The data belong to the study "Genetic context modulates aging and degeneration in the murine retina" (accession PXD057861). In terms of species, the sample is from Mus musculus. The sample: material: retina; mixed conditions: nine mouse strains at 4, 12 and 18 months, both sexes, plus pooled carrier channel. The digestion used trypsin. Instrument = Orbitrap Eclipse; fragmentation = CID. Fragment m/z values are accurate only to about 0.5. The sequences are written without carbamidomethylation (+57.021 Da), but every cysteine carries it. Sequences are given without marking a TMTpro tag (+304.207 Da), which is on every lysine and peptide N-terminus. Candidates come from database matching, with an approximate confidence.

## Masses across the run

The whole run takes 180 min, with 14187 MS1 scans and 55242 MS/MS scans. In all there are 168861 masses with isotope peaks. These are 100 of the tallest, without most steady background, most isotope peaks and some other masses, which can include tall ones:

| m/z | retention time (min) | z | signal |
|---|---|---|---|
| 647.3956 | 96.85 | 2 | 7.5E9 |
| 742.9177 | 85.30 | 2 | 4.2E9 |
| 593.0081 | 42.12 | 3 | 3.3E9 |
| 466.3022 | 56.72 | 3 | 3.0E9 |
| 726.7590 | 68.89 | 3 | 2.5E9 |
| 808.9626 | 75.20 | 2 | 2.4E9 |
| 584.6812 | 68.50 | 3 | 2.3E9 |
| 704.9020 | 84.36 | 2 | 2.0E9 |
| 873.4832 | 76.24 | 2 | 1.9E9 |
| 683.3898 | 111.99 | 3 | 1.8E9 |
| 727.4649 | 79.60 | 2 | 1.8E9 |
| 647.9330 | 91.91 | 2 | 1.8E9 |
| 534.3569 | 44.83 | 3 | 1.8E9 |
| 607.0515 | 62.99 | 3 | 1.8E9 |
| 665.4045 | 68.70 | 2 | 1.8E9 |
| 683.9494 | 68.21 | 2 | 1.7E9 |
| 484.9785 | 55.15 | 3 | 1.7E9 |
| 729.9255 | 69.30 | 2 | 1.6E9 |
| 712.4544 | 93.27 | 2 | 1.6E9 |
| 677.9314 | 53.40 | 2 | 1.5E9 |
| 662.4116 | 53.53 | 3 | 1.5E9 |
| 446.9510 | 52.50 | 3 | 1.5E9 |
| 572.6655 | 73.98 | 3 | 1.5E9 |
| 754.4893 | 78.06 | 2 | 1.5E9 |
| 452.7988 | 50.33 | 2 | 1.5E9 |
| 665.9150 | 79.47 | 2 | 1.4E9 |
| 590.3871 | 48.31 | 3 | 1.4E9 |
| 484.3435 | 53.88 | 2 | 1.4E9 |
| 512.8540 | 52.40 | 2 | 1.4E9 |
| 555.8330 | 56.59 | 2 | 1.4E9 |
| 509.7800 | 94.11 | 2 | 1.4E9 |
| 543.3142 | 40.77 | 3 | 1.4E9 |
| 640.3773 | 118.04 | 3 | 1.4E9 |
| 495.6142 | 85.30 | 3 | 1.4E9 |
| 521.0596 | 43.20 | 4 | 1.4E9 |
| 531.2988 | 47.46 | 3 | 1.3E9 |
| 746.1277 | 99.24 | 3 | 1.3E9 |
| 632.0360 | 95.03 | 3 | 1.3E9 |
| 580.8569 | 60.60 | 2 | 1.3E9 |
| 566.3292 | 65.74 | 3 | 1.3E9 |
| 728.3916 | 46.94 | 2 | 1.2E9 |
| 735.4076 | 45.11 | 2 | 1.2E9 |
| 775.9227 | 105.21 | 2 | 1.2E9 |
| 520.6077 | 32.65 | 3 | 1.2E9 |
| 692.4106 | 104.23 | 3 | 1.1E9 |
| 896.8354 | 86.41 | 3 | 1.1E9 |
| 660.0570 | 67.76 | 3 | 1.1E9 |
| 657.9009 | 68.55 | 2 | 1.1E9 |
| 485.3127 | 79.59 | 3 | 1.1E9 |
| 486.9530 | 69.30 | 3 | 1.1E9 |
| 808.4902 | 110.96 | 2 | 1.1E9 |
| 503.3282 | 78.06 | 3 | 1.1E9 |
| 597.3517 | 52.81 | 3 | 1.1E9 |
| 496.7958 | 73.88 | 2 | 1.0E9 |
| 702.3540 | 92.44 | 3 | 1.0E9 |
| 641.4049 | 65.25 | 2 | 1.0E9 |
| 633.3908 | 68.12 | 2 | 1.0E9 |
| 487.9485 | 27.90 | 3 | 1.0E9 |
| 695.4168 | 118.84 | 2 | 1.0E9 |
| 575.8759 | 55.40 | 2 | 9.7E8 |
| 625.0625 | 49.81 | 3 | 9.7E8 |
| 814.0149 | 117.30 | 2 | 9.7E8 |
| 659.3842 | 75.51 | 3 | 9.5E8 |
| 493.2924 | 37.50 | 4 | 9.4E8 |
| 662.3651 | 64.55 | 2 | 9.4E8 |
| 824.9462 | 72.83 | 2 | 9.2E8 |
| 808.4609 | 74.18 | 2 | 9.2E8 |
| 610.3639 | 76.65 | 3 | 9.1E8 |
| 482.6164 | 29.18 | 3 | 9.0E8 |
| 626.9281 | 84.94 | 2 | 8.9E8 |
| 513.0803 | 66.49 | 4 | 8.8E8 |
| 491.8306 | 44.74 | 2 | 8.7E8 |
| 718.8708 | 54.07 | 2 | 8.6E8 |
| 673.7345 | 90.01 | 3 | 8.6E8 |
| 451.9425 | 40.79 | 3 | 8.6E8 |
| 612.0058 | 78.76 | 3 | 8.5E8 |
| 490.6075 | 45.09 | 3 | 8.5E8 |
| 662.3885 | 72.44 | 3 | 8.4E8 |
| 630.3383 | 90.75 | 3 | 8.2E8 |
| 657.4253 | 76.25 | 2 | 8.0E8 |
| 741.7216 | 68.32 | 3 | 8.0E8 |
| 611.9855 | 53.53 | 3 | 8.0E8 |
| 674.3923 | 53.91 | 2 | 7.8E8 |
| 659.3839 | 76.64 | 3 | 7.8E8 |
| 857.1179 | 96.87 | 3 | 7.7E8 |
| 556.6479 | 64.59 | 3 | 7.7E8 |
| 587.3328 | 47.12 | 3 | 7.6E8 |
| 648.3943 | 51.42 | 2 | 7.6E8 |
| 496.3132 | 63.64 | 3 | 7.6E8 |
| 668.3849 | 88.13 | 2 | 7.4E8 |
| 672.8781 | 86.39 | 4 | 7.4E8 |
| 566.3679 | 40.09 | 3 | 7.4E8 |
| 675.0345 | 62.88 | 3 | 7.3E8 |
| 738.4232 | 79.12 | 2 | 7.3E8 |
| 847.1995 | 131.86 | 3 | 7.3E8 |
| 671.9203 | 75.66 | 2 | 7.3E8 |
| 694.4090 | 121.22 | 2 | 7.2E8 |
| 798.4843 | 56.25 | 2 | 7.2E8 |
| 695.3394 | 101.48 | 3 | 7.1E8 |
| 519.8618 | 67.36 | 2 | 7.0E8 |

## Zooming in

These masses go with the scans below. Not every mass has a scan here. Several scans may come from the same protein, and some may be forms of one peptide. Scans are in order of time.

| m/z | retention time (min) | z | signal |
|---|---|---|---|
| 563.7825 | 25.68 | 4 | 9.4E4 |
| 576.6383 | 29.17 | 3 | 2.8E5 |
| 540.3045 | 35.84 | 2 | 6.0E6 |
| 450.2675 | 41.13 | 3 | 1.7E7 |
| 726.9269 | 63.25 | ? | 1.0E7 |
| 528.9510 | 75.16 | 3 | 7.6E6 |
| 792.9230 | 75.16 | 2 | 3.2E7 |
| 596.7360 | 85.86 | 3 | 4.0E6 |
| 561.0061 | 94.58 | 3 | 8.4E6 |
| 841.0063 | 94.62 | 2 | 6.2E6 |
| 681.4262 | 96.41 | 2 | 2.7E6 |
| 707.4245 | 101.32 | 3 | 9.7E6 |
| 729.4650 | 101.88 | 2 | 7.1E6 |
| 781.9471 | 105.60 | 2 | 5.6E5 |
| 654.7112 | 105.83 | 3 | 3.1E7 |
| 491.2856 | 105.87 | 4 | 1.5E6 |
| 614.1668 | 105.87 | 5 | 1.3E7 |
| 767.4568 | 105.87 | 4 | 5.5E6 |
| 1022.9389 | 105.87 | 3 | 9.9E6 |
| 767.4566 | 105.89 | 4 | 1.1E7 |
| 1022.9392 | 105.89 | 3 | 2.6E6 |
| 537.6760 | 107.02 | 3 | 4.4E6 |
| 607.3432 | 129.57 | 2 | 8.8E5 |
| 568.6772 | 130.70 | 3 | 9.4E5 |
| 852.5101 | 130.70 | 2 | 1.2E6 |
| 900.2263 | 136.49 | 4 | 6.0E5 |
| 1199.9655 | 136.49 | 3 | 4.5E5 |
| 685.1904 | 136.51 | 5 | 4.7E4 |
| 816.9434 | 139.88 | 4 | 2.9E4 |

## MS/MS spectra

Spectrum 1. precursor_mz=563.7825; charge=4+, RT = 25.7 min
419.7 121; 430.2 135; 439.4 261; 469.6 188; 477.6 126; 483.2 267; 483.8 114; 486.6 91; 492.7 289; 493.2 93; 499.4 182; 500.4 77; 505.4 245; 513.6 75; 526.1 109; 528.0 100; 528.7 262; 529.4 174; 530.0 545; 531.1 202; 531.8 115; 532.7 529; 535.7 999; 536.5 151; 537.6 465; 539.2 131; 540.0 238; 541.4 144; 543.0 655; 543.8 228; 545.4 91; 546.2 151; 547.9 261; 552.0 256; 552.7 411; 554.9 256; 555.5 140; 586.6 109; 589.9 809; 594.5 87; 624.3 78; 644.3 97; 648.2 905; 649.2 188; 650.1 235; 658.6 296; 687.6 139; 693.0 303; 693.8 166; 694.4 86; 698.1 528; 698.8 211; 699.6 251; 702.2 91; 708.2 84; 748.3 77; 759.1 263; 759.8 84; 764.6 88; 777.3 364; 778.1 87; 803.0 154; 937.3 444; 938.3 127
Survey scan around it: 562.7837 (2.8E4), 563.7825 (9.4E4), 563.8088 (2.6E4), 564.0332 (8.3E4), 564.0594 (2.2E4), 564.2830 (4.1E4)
Candidates:
- TKPENHCEPCSER 98%
Source protein: Isoform VEGF-1 of Vascular endothelial growth factor A, long form (Vegfa, Q00731-2)
Interpreted peaks:
648.2 → y5
777.3 → y6
937.3 → y7
537.6 → y8²⁺
532.7 → b4²⁺
589.9 → b5²⁺
658.6 → b6²⁺
803.0 → b8²⁺
535.7 → b8³⁺
649.2 → y5 isotope
938.3 → y7 isotope

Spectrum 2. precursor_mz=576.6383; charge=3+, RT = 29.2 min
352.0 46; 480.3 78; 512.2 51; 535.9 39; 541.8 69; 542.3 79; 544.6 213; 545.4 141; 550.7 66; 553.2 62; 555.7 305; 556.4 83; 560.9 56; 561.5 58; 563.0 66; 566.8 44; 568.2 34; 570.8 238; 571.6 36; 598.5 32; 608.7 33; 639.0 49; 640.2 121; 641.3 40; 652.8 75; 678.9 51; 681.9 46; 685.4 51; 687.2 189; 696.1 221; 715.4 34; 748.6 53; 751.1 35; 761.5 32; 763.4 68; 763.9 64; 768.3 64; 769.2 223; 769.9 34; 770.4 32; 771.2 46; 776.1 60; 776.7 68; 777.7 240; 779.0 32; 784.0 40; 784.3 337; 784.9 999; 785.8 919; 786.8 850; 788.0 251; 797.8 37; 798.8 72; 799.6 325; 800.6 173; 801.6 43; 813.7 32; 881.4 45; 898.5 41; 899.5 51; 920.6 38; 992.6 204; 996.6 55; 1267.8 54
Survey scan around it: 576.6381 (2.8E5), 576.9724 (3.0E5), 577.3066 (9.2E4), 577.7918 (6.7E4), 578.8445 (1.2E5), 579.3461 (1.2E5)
Candidates:
- RQLQEEQSSYR 99%
Source protein: Rootletin (Crocc, Q8CJ40)
Interpreted peaks:
512.2 → y4
640.2 → y5
898.5 → y7
480.3 → b5²⁺
544.6 → b6²⁺
696.1 → b9²⁺
777.7 → b10²⁺
685.4 → b3-NH3
769.2 → y6 or b10-NH3²⁺
641.3 → y5 isotope

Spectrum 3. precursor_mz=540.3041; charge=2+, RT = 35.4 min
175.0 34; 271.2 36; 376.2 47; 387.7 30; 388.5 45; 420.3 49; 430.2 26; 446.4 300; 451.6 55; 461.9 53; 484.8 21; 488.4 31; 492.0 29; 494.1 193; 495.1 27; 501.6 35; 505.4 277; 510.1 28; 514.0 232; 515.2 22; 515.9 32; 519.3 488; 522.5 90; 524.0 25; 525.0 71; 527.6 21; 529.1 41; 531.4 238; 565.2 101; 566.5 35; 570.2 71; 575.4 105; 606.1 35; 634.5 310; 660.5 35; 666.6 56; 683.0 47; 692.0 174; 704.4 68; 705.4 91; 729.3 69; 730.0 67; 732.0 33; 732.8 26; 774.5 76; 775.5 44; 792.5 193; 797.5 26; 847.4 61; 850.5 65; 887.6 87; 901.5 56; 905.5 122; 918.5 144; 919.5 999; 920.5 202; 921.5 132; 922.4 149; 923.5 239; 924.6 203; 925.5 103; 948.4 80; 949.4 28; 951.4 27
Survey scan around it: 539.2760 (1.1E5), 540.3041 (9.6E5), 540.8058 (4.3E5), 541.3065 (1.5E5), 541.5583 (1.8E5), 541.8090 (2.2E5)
Candidates:
- AEEASLR 99%
Source protein: Rootletin (Crocc, Q8CJ40) (or a close relative)
Interpreted peaks:
446.4 → y4
575.4 → y5
704.4 → y6
505.4 → b2
634.5 → b3
705.4 → b4
792.5 → b5
905.5 → b6
271.2 → y2-NH3
774.5 → b5-H2O
887.6 → b6-H2O
531.4 → precursor-H2O²⁺
775.5 → b5-H2O isotope

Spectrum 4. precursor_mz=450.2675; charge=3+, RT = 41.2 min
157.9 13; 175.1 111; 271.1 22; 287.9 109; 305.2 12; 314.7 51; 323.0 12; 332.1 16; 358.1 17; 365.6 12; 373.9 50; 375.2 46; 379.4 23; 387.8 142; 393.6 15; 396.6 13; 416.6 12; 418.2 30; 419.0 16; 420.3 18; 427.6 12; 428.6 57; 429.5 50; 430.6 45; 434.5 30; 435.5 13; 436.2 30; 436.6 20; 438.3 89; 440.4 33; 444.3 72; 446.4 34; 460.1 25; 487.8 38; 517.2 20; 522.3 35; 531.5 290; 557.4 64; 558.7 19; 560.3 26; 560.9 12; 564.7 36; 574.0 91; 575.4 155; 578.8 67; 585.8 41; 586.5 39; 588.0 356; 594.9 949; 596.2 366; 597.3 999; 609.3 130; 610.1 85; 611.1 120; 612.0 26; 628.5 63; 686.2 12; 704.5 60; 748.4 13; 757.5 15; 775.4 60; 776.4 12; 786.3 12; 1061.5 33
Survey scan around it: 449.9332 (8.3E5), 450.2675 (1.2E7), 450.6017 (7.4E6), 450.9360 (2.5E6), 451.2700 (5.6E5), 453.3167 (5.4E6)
Compared with scan 3, the neutral mass is about 269.19 Da heavier. Recurring here: that scan's y5 and y6. Moved by the same mass: that scan's b5 to 1061.5 (b7 here).
Candidates:
- LRAEEASLR 99%
Source protein: Rootletin (Crocc, Q8CJ40)
Interpreted peaks:
175.1 → y1
375.2 → y3
575.4 → y5
704.5 → y6
775.4 → y7
418.2 → b1
387.8 → b4²⁺
487.8 → b6²⁺
1061.5 → b7
531.5 → b7²⁺
588.0 → b8²⁺
271.1 → y2-NH3
628.5 → b3-NH3
522.3 → b7-H2O²⁺
578.8 → b8-H2O²⁺
776.4 → y7 isotope

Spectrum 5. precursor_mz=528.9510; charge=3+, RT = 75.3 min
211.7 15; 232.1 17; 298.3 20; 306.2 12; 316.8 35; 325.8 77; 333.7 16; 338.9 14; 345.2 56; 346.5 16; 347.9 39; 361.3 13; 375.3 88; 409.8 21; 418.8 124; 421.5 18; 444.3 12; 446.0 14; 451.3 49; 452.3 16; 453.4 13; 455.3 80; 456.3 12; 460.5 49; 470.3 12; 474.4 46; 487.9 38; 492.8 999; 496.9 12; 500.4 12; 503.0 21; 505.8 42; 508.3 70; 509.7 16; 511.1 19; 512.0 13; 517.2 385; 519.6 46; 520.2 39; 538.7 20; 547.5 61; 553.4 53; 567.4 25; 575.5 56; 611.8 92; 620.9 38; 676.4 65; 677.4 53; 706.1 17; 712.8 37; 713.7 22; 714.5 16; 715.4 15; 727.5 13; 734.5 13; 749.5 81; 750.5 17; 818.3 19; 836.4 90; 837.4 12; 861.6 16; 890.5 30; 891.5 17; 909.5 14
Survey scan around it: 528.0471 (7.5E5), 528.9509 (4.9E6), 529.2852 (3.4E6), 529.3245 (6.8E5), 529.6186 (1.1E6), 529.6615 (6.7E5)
Candidates:
- FTPVCTTELGR 99%
Source protein: Peroxiredoxin-6 (Prdx6, O08709)
Interpreted peaks:
345.2 → y3
474.4 → y4
575.5 → y5
676.4 → y6
836.4 → y7
418.8 → y7²⁺
517.2 → y9²⁺
567.4 → y10²⁺
553.4 → b2
749.5 → b4
375.3 → b4²⁺
455.3 → b5²⁺
505.8 → b6²⁺
620.9 → b8²⁺
611.8 → b8-H2O²⁺
750.5 → b4 isotope
837.4 → y7 isotope

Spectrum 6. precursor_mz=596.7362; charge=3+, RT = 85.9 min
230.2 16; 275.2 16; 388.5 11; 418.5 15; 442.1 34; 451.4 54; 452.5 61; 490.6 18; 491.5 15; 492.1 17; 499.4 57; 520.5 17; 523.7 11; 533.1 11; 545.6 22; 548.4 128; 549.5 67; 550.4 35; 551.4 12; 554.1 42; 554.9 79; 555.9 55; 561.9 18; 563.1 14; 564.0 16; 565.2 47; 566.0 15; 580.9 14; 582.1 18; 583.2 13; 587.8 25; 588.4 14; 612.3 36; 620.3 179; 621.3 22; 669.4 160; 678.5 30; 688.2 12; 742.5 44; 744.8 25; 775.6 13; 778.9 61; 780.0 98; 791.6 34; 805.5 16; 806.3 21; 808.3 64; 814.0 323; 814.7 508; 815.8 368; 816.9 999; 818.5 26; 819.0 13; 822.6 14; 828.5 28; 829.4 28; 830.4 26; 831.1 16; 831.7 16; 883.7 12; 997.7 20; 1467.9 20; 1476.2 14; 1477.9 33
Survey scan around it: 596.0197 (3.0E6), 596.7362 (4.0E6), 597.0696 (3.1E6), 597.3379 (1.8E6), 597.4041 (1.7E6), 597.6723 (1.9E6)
Candidates:
- FLLINKK 90%
Source protein: Solute carrier family 2, facilitated glucose transporter member 3 (Slc2a3, P32037)
Interpreted peaks:
451.4 → y1
997.7 → y3
499.4 → y3²⁺
452.5 → b1
678.5 → b3
791.6 → b4
548.4 → b2-NH3
669.4 → y6²⁺ or b6²⁺

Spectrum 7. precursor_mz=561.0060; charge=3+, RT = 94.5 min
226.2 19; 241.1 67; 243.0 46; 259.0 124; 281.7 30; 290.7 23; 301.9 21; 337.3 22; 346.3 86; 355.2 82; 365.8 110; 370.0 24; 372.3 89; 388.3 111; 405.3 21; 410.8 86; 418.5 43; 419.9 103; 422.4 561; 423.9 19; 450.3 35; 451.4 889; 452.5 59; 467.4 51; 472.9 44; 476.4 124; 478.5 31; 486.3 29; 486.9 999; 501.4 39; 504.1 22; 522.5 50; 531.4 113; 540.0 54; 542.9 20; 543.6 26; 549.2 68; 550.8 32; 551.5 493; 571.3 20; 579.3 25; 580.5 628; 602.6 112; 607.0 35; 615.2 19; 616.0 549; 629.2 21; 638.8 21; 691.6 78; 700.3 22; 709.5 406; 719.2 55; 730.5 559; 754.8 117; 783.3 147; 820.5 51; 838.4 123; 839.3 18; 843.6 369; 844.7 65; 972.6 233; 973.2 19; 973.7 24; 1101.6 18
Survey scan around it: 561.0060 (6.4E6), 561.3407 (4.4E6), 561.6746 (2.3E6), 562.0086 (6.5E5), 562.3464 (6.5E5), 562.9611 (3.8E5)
Candidates:
- LIAQLEEEK 99%
Source protein: Rootletin (Crocc, Q8CJ40)
Interpreted peaks:
451.4 → y1
580.5 → y2
709.5 → y3
355.2 → y3²⁺
838.4 → y4
419.9 → y4²⁺
476.4 → y5²⁺
418.5 → b1
531.4 → b2
602.6 → b3
730.5 → b4
365.8 → b4²⁺
843.6 → b5
422.4 → b5²⁺
972.6 → b6
486.9 → b6²⁺
1101.6 → b7
551.5 → b7²⁺
616.0 → b8²⁺
820.5 → y4-H2O
410.8 → y4-H2O²⁺
607.0 → b8-H2O²⁺
452.5 → y1 isotope
839.3 → y4 isotope
844.7 → b5 isotope

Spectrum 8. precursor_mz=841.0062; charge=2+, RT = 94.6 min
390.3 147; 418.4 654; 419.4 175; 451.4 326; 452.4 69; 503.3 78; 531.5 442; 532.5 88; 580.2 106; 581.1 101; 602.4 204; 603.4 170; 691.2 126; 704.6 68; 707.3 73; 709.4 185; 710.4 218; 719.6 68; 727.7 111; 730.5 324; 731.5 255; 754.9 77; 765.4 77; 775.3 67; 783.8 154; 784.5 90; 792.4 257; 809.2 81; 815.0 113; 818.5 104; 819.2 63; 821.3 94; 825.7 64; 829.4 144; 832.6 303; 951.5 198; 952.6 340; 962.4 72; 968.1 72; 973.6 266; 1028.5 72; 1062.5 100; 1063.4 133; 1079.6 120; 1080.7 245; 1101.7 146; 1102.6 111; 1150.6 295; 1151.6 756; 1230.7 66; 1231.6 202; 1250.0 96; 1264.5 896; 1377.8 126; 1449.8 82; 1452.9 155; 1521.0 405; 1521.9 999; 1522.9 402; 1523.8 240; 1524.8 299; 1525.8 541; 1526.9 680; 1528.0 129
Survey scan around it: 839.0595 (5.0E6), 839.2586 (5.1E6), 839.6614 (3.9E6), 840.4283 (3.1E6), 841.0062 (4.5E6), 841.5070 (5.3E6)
Same neutral mass as scan 7, at another charge and at about the same time. Shared peaks include scan 7's b1, b2, b3, b4, b7, y1, y2 and y3.
Candidates:
- LIAQLEEEK 99%
Source protein: Rootletin (Crocc, Q8CJ40)
Interpreted peaks:
451.4 → y1
580.2 → y2
709.4 → y3
951.5 → y5
1079.6 → y6
1150.6 → y7
418.4 → b1
531.5 → b2
602.4 → b3
730.5 → b4
1101.7 → b7
1230.7 → b8
1062.5 → y6-NH3
825.7 → b5-H2O
390.3 → a1
503.3 → a2
419.4 → b1 isotope
452.4 → y1 isotope
532.5 → b2 isotope
1102.6 → b7 isotope

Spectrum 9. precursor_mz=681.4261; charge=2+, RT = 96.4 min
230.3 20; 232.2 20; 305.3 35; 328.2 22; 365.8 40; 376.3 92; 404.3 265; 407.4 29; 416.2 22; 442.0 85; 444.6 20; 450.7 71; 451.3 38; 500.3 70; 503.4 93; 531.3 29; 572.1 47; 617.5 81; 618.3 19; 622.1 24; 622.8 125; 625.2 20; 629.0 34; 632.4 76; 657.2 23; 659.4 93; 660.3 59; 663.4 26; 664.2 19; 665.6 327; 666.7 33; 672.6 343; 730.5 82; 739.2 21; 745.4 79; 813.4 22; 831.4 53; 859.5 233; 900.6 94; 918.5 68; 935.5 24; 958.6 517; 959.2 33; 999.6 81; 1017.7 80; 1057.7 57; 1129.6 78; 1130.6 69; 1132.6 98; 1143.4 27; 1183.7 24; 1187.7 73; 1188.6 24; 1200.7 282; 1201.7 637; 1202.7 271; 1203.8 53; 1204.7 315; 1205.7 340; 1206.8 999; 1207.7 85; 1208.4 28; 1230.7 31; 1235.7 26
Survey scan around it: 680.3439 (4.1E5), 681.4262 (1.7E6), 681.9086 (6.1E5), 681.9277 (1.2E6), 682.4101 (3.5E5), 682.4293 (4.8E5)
Candidates:
- VVNITSVLGR 99%
Source protein: Retinol dehydrogenase 5 (Rdh5, O55240)
Interpreted peaks:
232.2 → y2
531.3 → y5
632.4 → y6
745.4 → y7
859.5 → y8
958.6 → y9
404.3 → b1
503.4 → b2
617.5 → b3
730.5 → b4
918.5 → b6
1017.7 → b7
1187.7 → b9
328.2 → y3-NH3
900.6 → b6-H2O
999.6 → b7-H2O
376.3 → a1
672.6 → precursor-H2O²⁺
618.3 → b3 isotope
1188.6 → b9 isotope

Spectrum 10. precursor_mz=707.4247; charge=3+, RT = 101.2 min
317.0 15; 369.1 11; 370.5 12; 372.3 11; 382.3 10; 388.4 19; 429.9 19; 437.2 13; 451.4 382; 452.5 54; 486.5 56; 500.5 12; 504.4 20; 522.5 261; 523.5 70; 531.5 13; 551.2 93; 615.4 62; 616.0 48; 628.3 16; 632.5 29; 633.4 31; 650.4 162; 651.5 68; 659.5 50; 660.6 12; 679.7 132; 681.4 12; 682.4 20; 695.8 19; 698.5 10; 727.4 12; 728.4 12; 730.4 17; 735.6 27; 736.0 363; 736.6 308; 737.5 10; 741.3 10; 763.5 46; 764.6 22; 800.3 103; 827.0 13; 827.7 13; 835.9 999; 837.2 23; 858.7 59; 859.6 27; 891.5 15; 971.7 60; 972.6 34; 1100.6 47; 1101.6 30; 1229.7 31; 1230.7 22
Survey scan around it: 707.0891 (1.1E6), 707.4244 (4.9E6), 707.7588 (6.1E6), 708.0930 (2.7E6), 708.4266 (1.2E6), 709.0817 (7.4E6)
Candidates:
- LLQAQLEEQLQAK 99%
Source protein: Rootletin (Crocc, Q8CJ40)
Interpreted peaks:
451.4 → y1
522.5 → y2
650.4 → y3
763.5 → y4
659.5 → b3
858.7 → b5
971.7 → b6
486.5 → b6²⁺
1100.6 → b7
551.2 → b7²⁺
1229.7 → b8
615.4 → b8²⁺
679.7 → b9²⁺
736.0 → b10²⁺
800.3 → b11²⁺
835.9 → b12²⁺
504.4 → y2-H2O
633.4 → y3-NH3
452.5 → y1 isotope
523.5 → y2 isotope
651.5 → y3 isotope
660.6 → b3 isotope
764.6 → y4 isotope
859.6 → b5 isotope
972.6 → b6 isotope
1101.6 → b7 isotope
1230.7 → b8 isotope

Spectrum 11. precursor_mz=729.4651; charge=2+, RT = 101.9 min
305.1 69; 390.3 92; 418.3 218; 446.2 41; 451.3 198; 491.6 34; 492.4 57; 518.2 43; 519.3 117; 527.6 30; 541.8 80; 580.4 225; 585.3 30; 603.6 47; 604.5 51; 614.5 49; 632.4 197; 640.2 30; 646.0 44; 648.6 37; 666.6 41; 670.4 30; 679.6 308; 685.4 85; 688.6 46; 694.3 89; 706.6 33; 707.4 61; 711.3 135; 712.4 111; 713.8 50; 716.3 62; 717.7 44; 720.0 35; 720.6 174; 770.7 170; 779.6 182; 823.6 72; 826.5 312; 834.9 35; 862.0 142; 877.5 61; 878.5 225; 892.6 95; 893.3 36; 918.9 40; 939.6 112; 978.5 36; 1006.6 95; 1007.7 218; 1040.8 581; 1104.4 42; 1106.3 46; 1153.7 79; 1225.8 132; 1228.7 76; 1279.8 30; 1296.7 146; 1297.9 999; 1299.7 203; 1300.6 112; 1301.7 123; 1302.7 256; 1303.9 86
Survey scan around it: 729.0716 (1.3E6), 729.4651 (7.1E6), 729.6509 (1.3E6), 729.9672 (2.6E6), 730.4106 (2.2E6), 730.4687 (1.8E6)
Candidates:
- LTILFDK 85%
- LTLLFDK 15%
The sequence fits with Ile and with Leu.
Source protein: Dynein, axonemal, heavy chain 9 (Dnah9, B1AR51)
Interpreted peaks for the first candidate:
451.3 → y1
826.5 → y4
939.6 → y5
1040.8 → y6
418.3 → b1
519.3 → b2
632.4 → b3
892.6 → b5
1007.7 → b6
614.5 → b3-H2O
390.3 → a1
604.5 → a3
720.6 → precursor-H2O²⁺

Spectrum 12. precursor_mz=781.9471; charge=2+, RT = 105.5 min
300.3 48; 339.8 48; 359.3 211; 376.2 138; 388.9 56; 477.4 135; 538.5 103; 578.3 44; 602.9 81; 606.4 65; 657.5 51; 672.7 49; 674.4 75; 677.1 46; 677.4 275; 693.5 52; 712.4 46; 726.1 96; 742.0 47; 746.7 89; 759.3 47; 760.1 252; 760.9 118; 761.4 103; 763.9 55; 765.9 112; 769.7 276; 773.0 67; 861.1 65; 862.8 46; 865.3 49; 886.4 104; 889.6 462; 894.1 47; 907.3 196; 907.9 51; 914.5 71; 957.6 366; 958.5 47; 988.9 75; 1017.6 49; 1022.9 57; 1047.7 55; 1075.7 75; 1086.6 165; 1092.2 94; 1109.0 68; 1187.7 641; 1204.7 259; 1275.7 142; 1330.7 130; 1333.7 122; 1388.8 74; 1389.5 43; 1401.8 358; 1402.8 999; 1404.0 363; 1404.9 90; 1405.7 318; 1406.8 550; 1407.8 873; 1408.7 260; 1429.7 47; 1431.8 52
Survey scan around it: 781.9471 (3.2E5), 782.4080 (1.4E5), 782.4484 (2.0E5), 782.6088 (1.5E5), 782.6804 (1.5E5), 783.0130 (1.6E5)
Candidates:
- ATEAVLWEALR 99%
Source protein: Melanoma-associated antigen D1 (Maged1, Q9QYH6)
Interpreted peaks:
359.3 → y3
674.4 → y5
886.4 → y7
957.6 → y8
1086.6 → y9
1187.7 → y10
376.2 → b1
477.4 → b2
606.4 → b3
677.4 → b4
889.6 → b6
1075.7 → b7
1204.7 → b8
1275.7 → b9
1388.8 → b10
578.3 → a3
1047.7 → a7
773.0 → precursor-H2O²⁺
958.5 → y8 isotope

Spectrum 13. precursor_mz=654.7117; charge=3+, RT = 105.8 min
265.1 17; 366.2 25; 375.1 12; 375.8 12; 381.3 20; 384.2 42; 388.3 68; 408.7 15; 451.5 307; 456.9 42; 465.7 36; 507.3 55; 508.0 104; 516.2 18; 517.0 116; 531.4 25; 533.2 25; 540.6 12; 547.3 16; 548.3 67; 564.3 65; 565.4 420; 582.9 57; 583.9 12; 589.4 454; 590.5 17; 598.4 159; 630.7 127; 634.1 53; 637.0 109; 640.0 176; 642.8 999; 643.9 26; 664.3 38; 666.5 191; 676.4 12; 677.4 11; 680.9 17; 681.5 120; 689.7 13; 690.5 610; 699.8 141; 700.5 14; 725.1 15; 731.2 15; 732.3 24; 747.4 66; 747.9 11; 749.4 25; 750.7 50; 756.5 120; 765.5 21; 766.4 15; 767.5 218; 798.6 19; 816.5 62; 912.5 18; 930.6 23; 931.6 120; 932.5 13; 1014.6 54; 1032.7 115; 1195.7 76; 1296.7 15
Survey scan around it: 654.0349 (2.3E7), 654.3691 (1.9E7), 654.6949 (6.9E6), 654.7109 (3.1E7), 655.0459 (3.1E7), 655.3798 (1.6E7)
Candidates:
- LIVWDTYTTNK 99%
Source protein: Guanine nucleotide-binding protein G(I)/G(S)/G(T) subunit beta-3 (Gnb3, Q61011)
Interpreted peaks:
451.5 → y1
565.4 → y2
666.5 → y3
767.5 → y4
384.2 → y4²⁺
930.6 → y5
465.7 → y5²⁺
531.4 → b2
630.7 → b3
816.5 → b4
931.6 → b5
1032.7 → b6
517.0 → b6²⁺
1195.7 → b7
598.4 → b7²⁺
699.8 → b9²⁺
756.5 → b10²⁺
548.3 → y2-NH3
749.4 → y4-H2O
456.9 → y5-H2O²⁺
589.4 → b7-H2O²⁺
640.0 → b8-H2O²⁺
690.5 → b9-H2O²⁺
747.4 → b10-H2O²⁺
508.0 → b6-H2O²⁺ or y6-NH3²⁺
932.5 → b5 isotope

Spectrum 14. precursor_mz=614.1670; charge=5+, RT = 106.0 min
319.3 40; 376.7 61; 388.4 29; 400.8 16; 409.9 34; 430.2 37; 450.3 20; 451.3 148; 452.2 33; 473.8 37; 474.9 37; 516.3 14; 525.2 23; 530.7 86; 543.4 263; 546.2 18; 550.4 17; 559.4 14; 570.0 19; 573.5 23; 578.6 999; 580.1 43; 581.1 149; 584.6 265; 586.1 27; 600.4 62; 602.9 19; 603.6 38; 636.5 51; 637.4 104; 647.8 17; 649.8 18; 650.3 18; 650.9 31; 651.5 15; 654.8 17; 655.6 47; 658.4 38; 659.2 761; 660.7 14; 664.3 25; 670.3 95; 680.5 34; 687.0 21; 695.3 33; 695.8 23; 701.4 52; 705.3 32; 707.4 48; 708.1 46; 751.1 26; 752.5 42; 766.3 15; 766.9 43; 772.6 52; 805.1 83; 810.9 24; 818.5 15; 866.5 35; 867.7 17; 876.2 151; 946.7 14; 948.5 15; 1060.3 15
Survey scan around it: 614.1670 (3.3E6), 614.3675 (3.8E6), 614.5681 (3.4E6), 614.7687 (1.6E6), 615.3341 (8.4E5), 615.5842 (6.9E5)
Candidates:
- VVDSLQLTGTKPVATPVDWK 99%
Source protein: Peroxiredoxin-6 (Prdx6, O08709)
Interpreted peaks:
451.3 → y1
637.4 → y2
752.5 → y3
659.2 → y9²⁺
670.3 → y13³⁺
530.7 → b7²⁺
581.1 → b8²⁺
876.2 → b11²⁺
600.4 → b3-H2O
452.2 → y1 isotope

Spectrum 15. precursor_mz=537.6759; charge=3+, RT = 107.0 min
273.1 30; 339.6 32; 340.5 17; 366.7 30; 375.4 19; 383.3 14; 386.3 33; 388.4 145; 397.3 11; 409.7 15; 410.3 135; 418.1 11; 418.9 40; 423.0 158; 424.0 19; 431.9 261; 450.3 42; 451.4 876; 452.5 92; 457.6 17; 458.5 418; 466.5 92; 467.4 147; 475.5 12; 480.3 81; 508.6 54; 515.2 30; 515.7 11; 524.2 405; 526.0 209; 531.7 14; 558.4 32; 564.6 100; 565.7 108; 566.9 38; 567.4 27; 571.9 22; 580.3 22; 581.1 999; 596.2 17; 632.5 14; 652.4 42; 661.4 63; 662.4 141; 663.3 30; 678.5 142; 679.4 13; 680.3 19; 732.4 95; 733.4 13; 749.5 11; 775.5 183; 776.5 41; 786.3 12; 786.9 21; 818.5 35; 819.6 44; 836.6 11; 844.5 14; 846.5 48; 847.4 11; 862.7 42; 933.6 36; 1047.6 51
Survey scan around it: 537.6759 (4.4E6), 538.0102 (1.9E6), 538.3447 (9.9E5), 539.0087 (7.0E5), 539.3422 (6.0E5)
Candidates:
- FPILSANIK 99%
Source protein: 5'-nucleotidase (Nt5e, Q61503)
Interpreted peaks:
451.4 → y1
564.6 → y2
678.5 → y3
418.9 → y5²⁺
662.4 → b3
775.5 → b4
388.4 → b4²⁺
862.7 → b5
431.9 → b5²⁺
933.6 → b6
467.4 → b6²⁺
1047.6 → b7
524.2 → b7²⁺
581.1 → b8²⁺
661.4 → y3-NH3
732.4 → y4-NH3
818.5 → y5-H2O
819.6 → y5-NH3
466.5 → y6-H2O²⁺
423.0 → b5-H2O²⁺
458.5 → b6-H2O²⁺
452.5 → y1 isotope
663.3 → b3 isotope
679.4 → y3 isotope
733.4 → y4-NH3 isotope
776.5 → b4 isotope

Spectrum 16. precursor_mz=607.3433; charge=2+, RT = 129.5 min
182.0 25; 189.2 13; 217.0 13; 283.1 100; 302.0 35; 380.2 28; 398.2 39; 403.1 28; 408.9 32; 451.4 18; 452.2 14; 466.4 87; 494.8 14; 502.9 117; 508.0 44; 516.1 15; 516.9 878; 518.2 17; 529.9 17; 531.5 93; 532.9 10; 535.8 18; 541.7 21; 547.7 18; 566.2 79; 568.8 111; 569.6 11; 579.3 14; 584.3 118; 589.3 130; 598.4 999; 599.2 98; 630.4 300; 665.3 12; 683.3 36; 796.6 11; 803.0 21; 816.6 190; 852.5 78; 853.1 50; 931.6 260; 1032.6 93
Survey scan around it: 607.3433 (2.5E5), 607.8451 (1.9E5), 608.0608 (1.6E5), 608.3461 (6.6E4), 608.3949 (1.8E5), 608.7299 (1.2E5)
Compared with scan 13, the neutral mass is about 748.44 Da lighter. Shared peaks include scan 13's b2, b3, b4, b5 and b6. Moved by the same mass: that scan's y5 to 182.0 (y1 here).
Candidates:
- LIVWDTY 99%
Source protein: Guanine nucleotide-binding protein G(I)/G(S)/G(T) subunit beta-3 (Gnb3, Q61011)
Interpreted peaks:
182.0 → y1
283.1 → y2
398.2 → y3
584.3 → y4
683.3 → y5
531.5 → b2
630.4 → b3
816.6 → b4
931.6 → b5
1032.6 → b6
380.2 → y3-H2O
566.2 → y4-H2O
665.3 → y5-H2O
598.4 → precursor-H2O²⁺

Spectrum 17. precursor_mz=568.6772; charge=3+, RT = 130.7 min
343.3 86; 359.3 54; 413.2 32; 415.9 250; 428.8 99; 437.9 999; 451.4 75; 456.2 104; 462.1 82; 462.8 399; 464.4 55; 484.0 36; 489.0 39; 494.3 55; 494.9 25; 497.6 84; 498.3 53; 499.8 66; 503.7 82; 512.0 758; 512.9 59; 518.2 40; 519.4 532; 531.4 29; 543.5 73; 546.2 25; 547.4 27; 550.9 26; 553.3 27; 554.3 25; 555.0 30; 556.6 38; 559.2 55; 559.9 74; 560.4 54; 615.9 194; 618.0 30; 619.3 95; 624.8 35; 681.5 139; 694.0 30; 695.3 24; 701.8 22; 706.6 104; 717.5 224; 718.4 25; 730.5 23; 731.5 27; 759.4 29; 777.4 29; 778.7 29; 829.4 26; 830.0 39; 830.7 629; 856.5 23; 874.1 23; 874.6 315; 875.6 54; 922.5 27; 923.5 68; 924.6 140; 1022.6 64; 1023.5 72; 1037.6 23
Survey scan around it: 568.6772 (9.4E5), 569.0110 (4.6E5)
Candidates:
- LLWLPASYLPAR 99%
Source protein: Retinol dehydrogenase 5 (Rdh5, O55240)
Interpreted peaks:
343.3 → y3
456.2 → y4
619.3 → y5
706.6 → y6
777.4 → y7
874.6 → y8
437.9 → y8²⁺
494.3 → y9²⁺
531.4 → b2
717.5 → b3
830.7 → b4
415.9 → b4²⁺
681.5 → b9²⁺
428.8 → y8-H2O²⁺
615.9 → b8-H2O²⁺
718.4 → b3 isotope
875.6 → y8 isotope

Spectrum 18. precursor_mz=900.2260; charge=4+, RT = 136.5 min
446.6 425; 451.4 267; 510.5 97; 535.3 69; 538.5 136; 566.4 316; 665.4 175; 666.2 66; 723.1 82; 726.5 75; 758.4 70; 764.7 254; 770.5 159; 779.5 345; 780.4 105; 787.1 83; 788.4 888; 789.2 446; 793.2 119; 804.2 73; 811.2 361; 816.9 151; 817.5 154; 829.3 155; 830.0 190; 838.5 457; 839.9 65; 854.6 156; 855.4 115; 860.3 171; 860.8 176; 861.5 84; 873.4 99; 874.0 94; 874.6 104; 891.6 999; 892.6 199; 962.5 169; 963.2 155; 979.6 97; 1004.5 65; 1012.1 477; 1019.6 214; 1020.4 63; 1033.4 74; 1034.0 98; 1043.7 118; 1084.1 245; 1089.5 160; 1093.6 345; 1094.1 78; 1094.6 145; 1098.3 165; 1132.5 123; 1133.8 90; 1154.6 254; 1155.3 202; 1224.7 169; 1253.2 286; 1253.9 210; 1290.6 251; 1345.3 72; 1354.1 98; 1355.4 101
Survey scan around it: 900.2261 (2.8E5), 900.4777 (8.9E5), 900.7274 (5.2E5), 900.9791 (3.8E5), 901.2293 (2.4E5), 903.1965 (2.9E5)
Candidates:
- ETPFLSNPGTNLVFEDEISALQPEVDK 99%
Source protein: 5'-nucleotidase (Nt5e, Q61503)
Interpreted peaks:
451.4 → y1
566.4 → y2
665.4 → y3
891.6 → y5
446.6 → y5²⁺
1019.6 → y6
510.5 → y6²⁺
1132.5 → y7
962.5 → y14²⁺
1012.1 → y15²⁺
1253.2 → y20²⁺
535.3 → b2
779.5 → b4
979.6 → b6
1093.6 → b7
1034.0 → b16²⁺
1098.3 → b17²⁺
1154.6 → b18²⁺
1224.7 → b20-H2O²⁺
874.6 → b5-H2O or y5-NH3
1290.6 → y9 or b21²⁺
1354.1 → y22²⁺ or b22²⁺
666.2 → y3 isotope
780.4 → b4 isotope

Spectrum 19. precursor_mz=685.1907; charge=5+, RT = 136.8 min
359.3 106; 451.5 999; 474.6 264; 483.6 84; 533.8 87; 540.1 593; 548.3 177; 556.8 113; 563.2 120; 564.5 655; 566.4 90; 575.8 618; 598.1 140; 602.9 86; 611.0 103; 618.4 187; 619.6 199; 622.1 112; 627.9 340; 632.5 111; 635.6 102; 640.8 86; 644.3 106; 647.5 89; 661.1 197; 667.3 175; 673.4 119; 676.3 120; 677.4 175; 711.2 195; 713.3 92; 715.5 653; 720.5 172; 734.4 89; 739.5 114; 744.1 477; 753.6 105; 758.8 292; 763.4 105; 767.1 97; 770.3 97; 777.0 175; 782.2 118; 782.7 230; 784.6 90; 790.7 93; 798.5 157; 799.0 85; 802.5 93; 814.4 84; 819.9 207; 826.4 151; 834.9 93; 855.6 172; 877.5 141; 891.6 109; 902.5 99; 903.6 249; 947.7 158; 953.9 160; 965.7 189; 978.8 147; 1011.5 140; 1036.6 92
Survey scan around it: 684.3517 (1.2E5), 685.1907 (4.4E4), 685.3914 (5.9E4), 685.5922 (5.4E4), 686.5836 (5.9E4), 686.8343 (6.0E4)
Candidates:
- VTLPSYLANGGDGFQMIKDELLK 99%
Source protein: 5'-nucleotidase (Nt5e, Q61503)
Interpreted peaks:
451.5 → y1
564.5 → y2
618.4 → b3
715.5 → b4
802.5 → b5
540.1 → b7²⁺
978.8 → b16²⁺
677.4 → y3 or y6²⁺
903.6 → y5-H2O or y19³⁺
965.7 → b6 or y11²⁺

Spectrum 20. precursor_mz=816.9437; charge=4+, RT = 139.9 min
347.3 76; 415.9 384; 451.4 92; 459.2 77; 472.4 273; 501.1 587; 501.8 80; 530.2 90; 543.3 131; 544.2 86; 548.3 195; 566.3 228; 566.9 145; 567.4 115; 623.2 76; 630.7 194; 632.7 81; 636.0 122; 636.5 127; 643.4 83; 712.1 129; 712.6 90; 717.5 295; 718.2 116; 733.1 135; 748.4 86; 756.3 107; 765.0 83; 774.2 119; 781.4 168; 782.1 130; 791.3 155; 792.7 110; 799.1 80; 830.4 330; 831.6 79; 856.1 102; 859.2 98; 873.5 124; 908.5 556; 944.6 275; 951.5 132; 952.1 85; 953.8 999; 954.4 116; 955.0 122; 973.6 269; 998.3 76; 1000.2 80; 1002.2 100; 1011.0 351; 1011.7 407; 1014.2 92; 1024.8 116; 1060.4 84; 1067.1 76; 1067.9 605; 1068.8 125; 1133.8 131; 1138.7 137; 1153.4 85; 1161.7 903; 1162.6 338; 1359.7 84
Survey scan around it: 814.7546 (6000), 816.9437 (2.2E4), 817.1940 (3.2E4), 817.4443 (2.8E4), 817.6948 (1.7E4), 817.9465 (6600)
Candidates:
- DLAILLGMLDPVEKDDNNM[+15.9949]PVTAR 90%
Source protein: Peroxiredoxin-6 (Prdx6, O08709)
Interpreted peaks:
347.3 → y3
543.3 → y5
953.8 → y14²⁺
1011.0 → y15²⁺
1067.9 → y16²⁺
712.1 → y16³⁺
1161.7 → y18²⁺
717.5 → b4
830.4 → b5
415.9 → b5²⁺
501.1 → b7²⁺
623.2 → b9²⁺
1359.7 → b10
831.6 → b5 isotope

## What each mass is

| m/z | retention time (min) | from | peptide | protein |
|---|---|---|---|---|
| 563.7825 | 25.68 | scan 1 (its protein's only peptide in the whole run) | TKPENHCEPCSER | Vegfa (rests on one peptide) |
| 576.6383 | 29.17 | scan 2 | RQLQEEQSSYR | Crocc |
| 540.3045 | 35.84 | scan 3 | AEEASLR | Crocc (or a close relative) |
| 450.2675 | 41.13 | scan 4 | LRAEEASLR | Crocc |
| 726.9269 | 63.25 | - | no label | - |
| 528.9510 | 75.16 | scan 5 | FTPVCTTELGR | Prdx6 |
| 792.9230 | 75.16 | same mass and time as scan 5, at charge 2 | FTPVCTTELGR | Prdx6 |
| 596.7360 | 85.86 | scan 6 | FLLINKK | Slc2a3 |
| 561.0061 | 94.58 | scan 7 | LIAQLEEEK | Crocc |
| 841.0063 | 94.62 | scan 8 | LIAQLEEEK | Crocc |
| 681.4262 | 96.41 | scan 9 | VVNITSVLGR | Rdh5 |
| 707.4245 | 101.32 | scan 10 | LLQAQLEEQLQAK | Crocc |
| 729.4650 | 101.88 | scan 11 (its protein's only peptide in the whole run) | LTILFDK | Dnah9 (rests on one peptide) |
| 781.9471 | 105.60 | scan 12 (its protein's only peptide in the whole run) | ATEAVLWEALR | Maged1 (rests on one peptide) |
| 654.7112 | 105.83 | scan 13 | LIVWDTYTTNK | Gnb3 |
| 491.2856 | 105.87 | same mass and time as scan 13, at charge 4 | LIVWDTYTTNK | Gnb3 |
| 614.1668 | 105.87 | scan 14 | VVDSLQLTGTKPVATPVDWK | Prdx6 |
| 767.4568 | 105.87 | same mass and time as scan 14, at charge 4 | VVDSLQLTGTKPVATPVDWK | Prdx6 |
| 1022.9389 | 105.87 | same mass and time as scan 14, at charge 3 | VVDSLQLTGTKPVATPVDWK | Prdx6 |
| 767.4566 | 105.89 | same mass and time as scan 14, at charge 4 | VVDSLQLTGTKPVATPVDWK | Prdx6 |
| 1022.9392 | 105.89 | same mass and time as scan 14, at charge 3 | VVDSLQLTGTKPVATPVDWK | Prdx6 |
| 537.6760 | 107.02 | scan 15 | FPILSANIK | Nt5e |
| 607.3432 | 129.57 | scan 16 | LIVWDTY | Gnb3 |
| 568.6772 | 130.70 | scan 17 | LLWLPASYLPAR | Rdh5 |
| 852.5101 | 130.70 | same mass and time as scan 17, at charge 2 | LLWLPASYLPAR | Rdh5 |
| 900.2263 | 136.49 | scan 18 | ETPFLSNPGTNLVFEDEISALQPEVDK | Nt5e |
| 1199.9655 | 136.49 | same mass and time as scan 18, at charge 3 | ETPFLSNPGTNLVFEDEISALQPEVDK | Nt5e |
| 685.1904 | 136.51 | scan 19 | VTLPSYLANGGDGFQMIKDELLK | Nt5e |
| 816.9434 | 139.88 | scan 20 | DLAILLGMLDPVEKDDNNM[+15.9949]PVTAR | Prdx6 |

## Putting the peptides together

- Scans 2, 3, 4, 7, 8 and 10: 5 peptides of Rootletin (Crocc, Q8CJ40). These scans cover residues 148-158, 364-376, 728-736 and 759-767 of its 2009 residues. 1 of the peptides could also come from a close relative.
- Scans 5, 14 and 20: 3 peptides of Peroxiredoxin-6 (Prdx6, O08709). These scans cover residues 43-53, 109-132 and 163-182 of its 224 residues.
- Scans 9 and 17: 2 peptides of Retinol dehydrogenase 5 (Rdh5, O55240). These scans cover residues 158-167 and 289-300 of its 318 residues.
- Scans 13 and 16: 2 peptides of Guanine nucleotide-binding protein G(I)/G(S)/G(T) subunit beta-3 (Gnb3, Q61011). These scans cover residues 79-89 of its 340 residues.
- Scans 15, 18 and 19: 3 peptides of 5'-nucleotidase (Nt5e, Q61503). These scans cover residues 139-147, 182-208 and 497-519 of its 576 residues.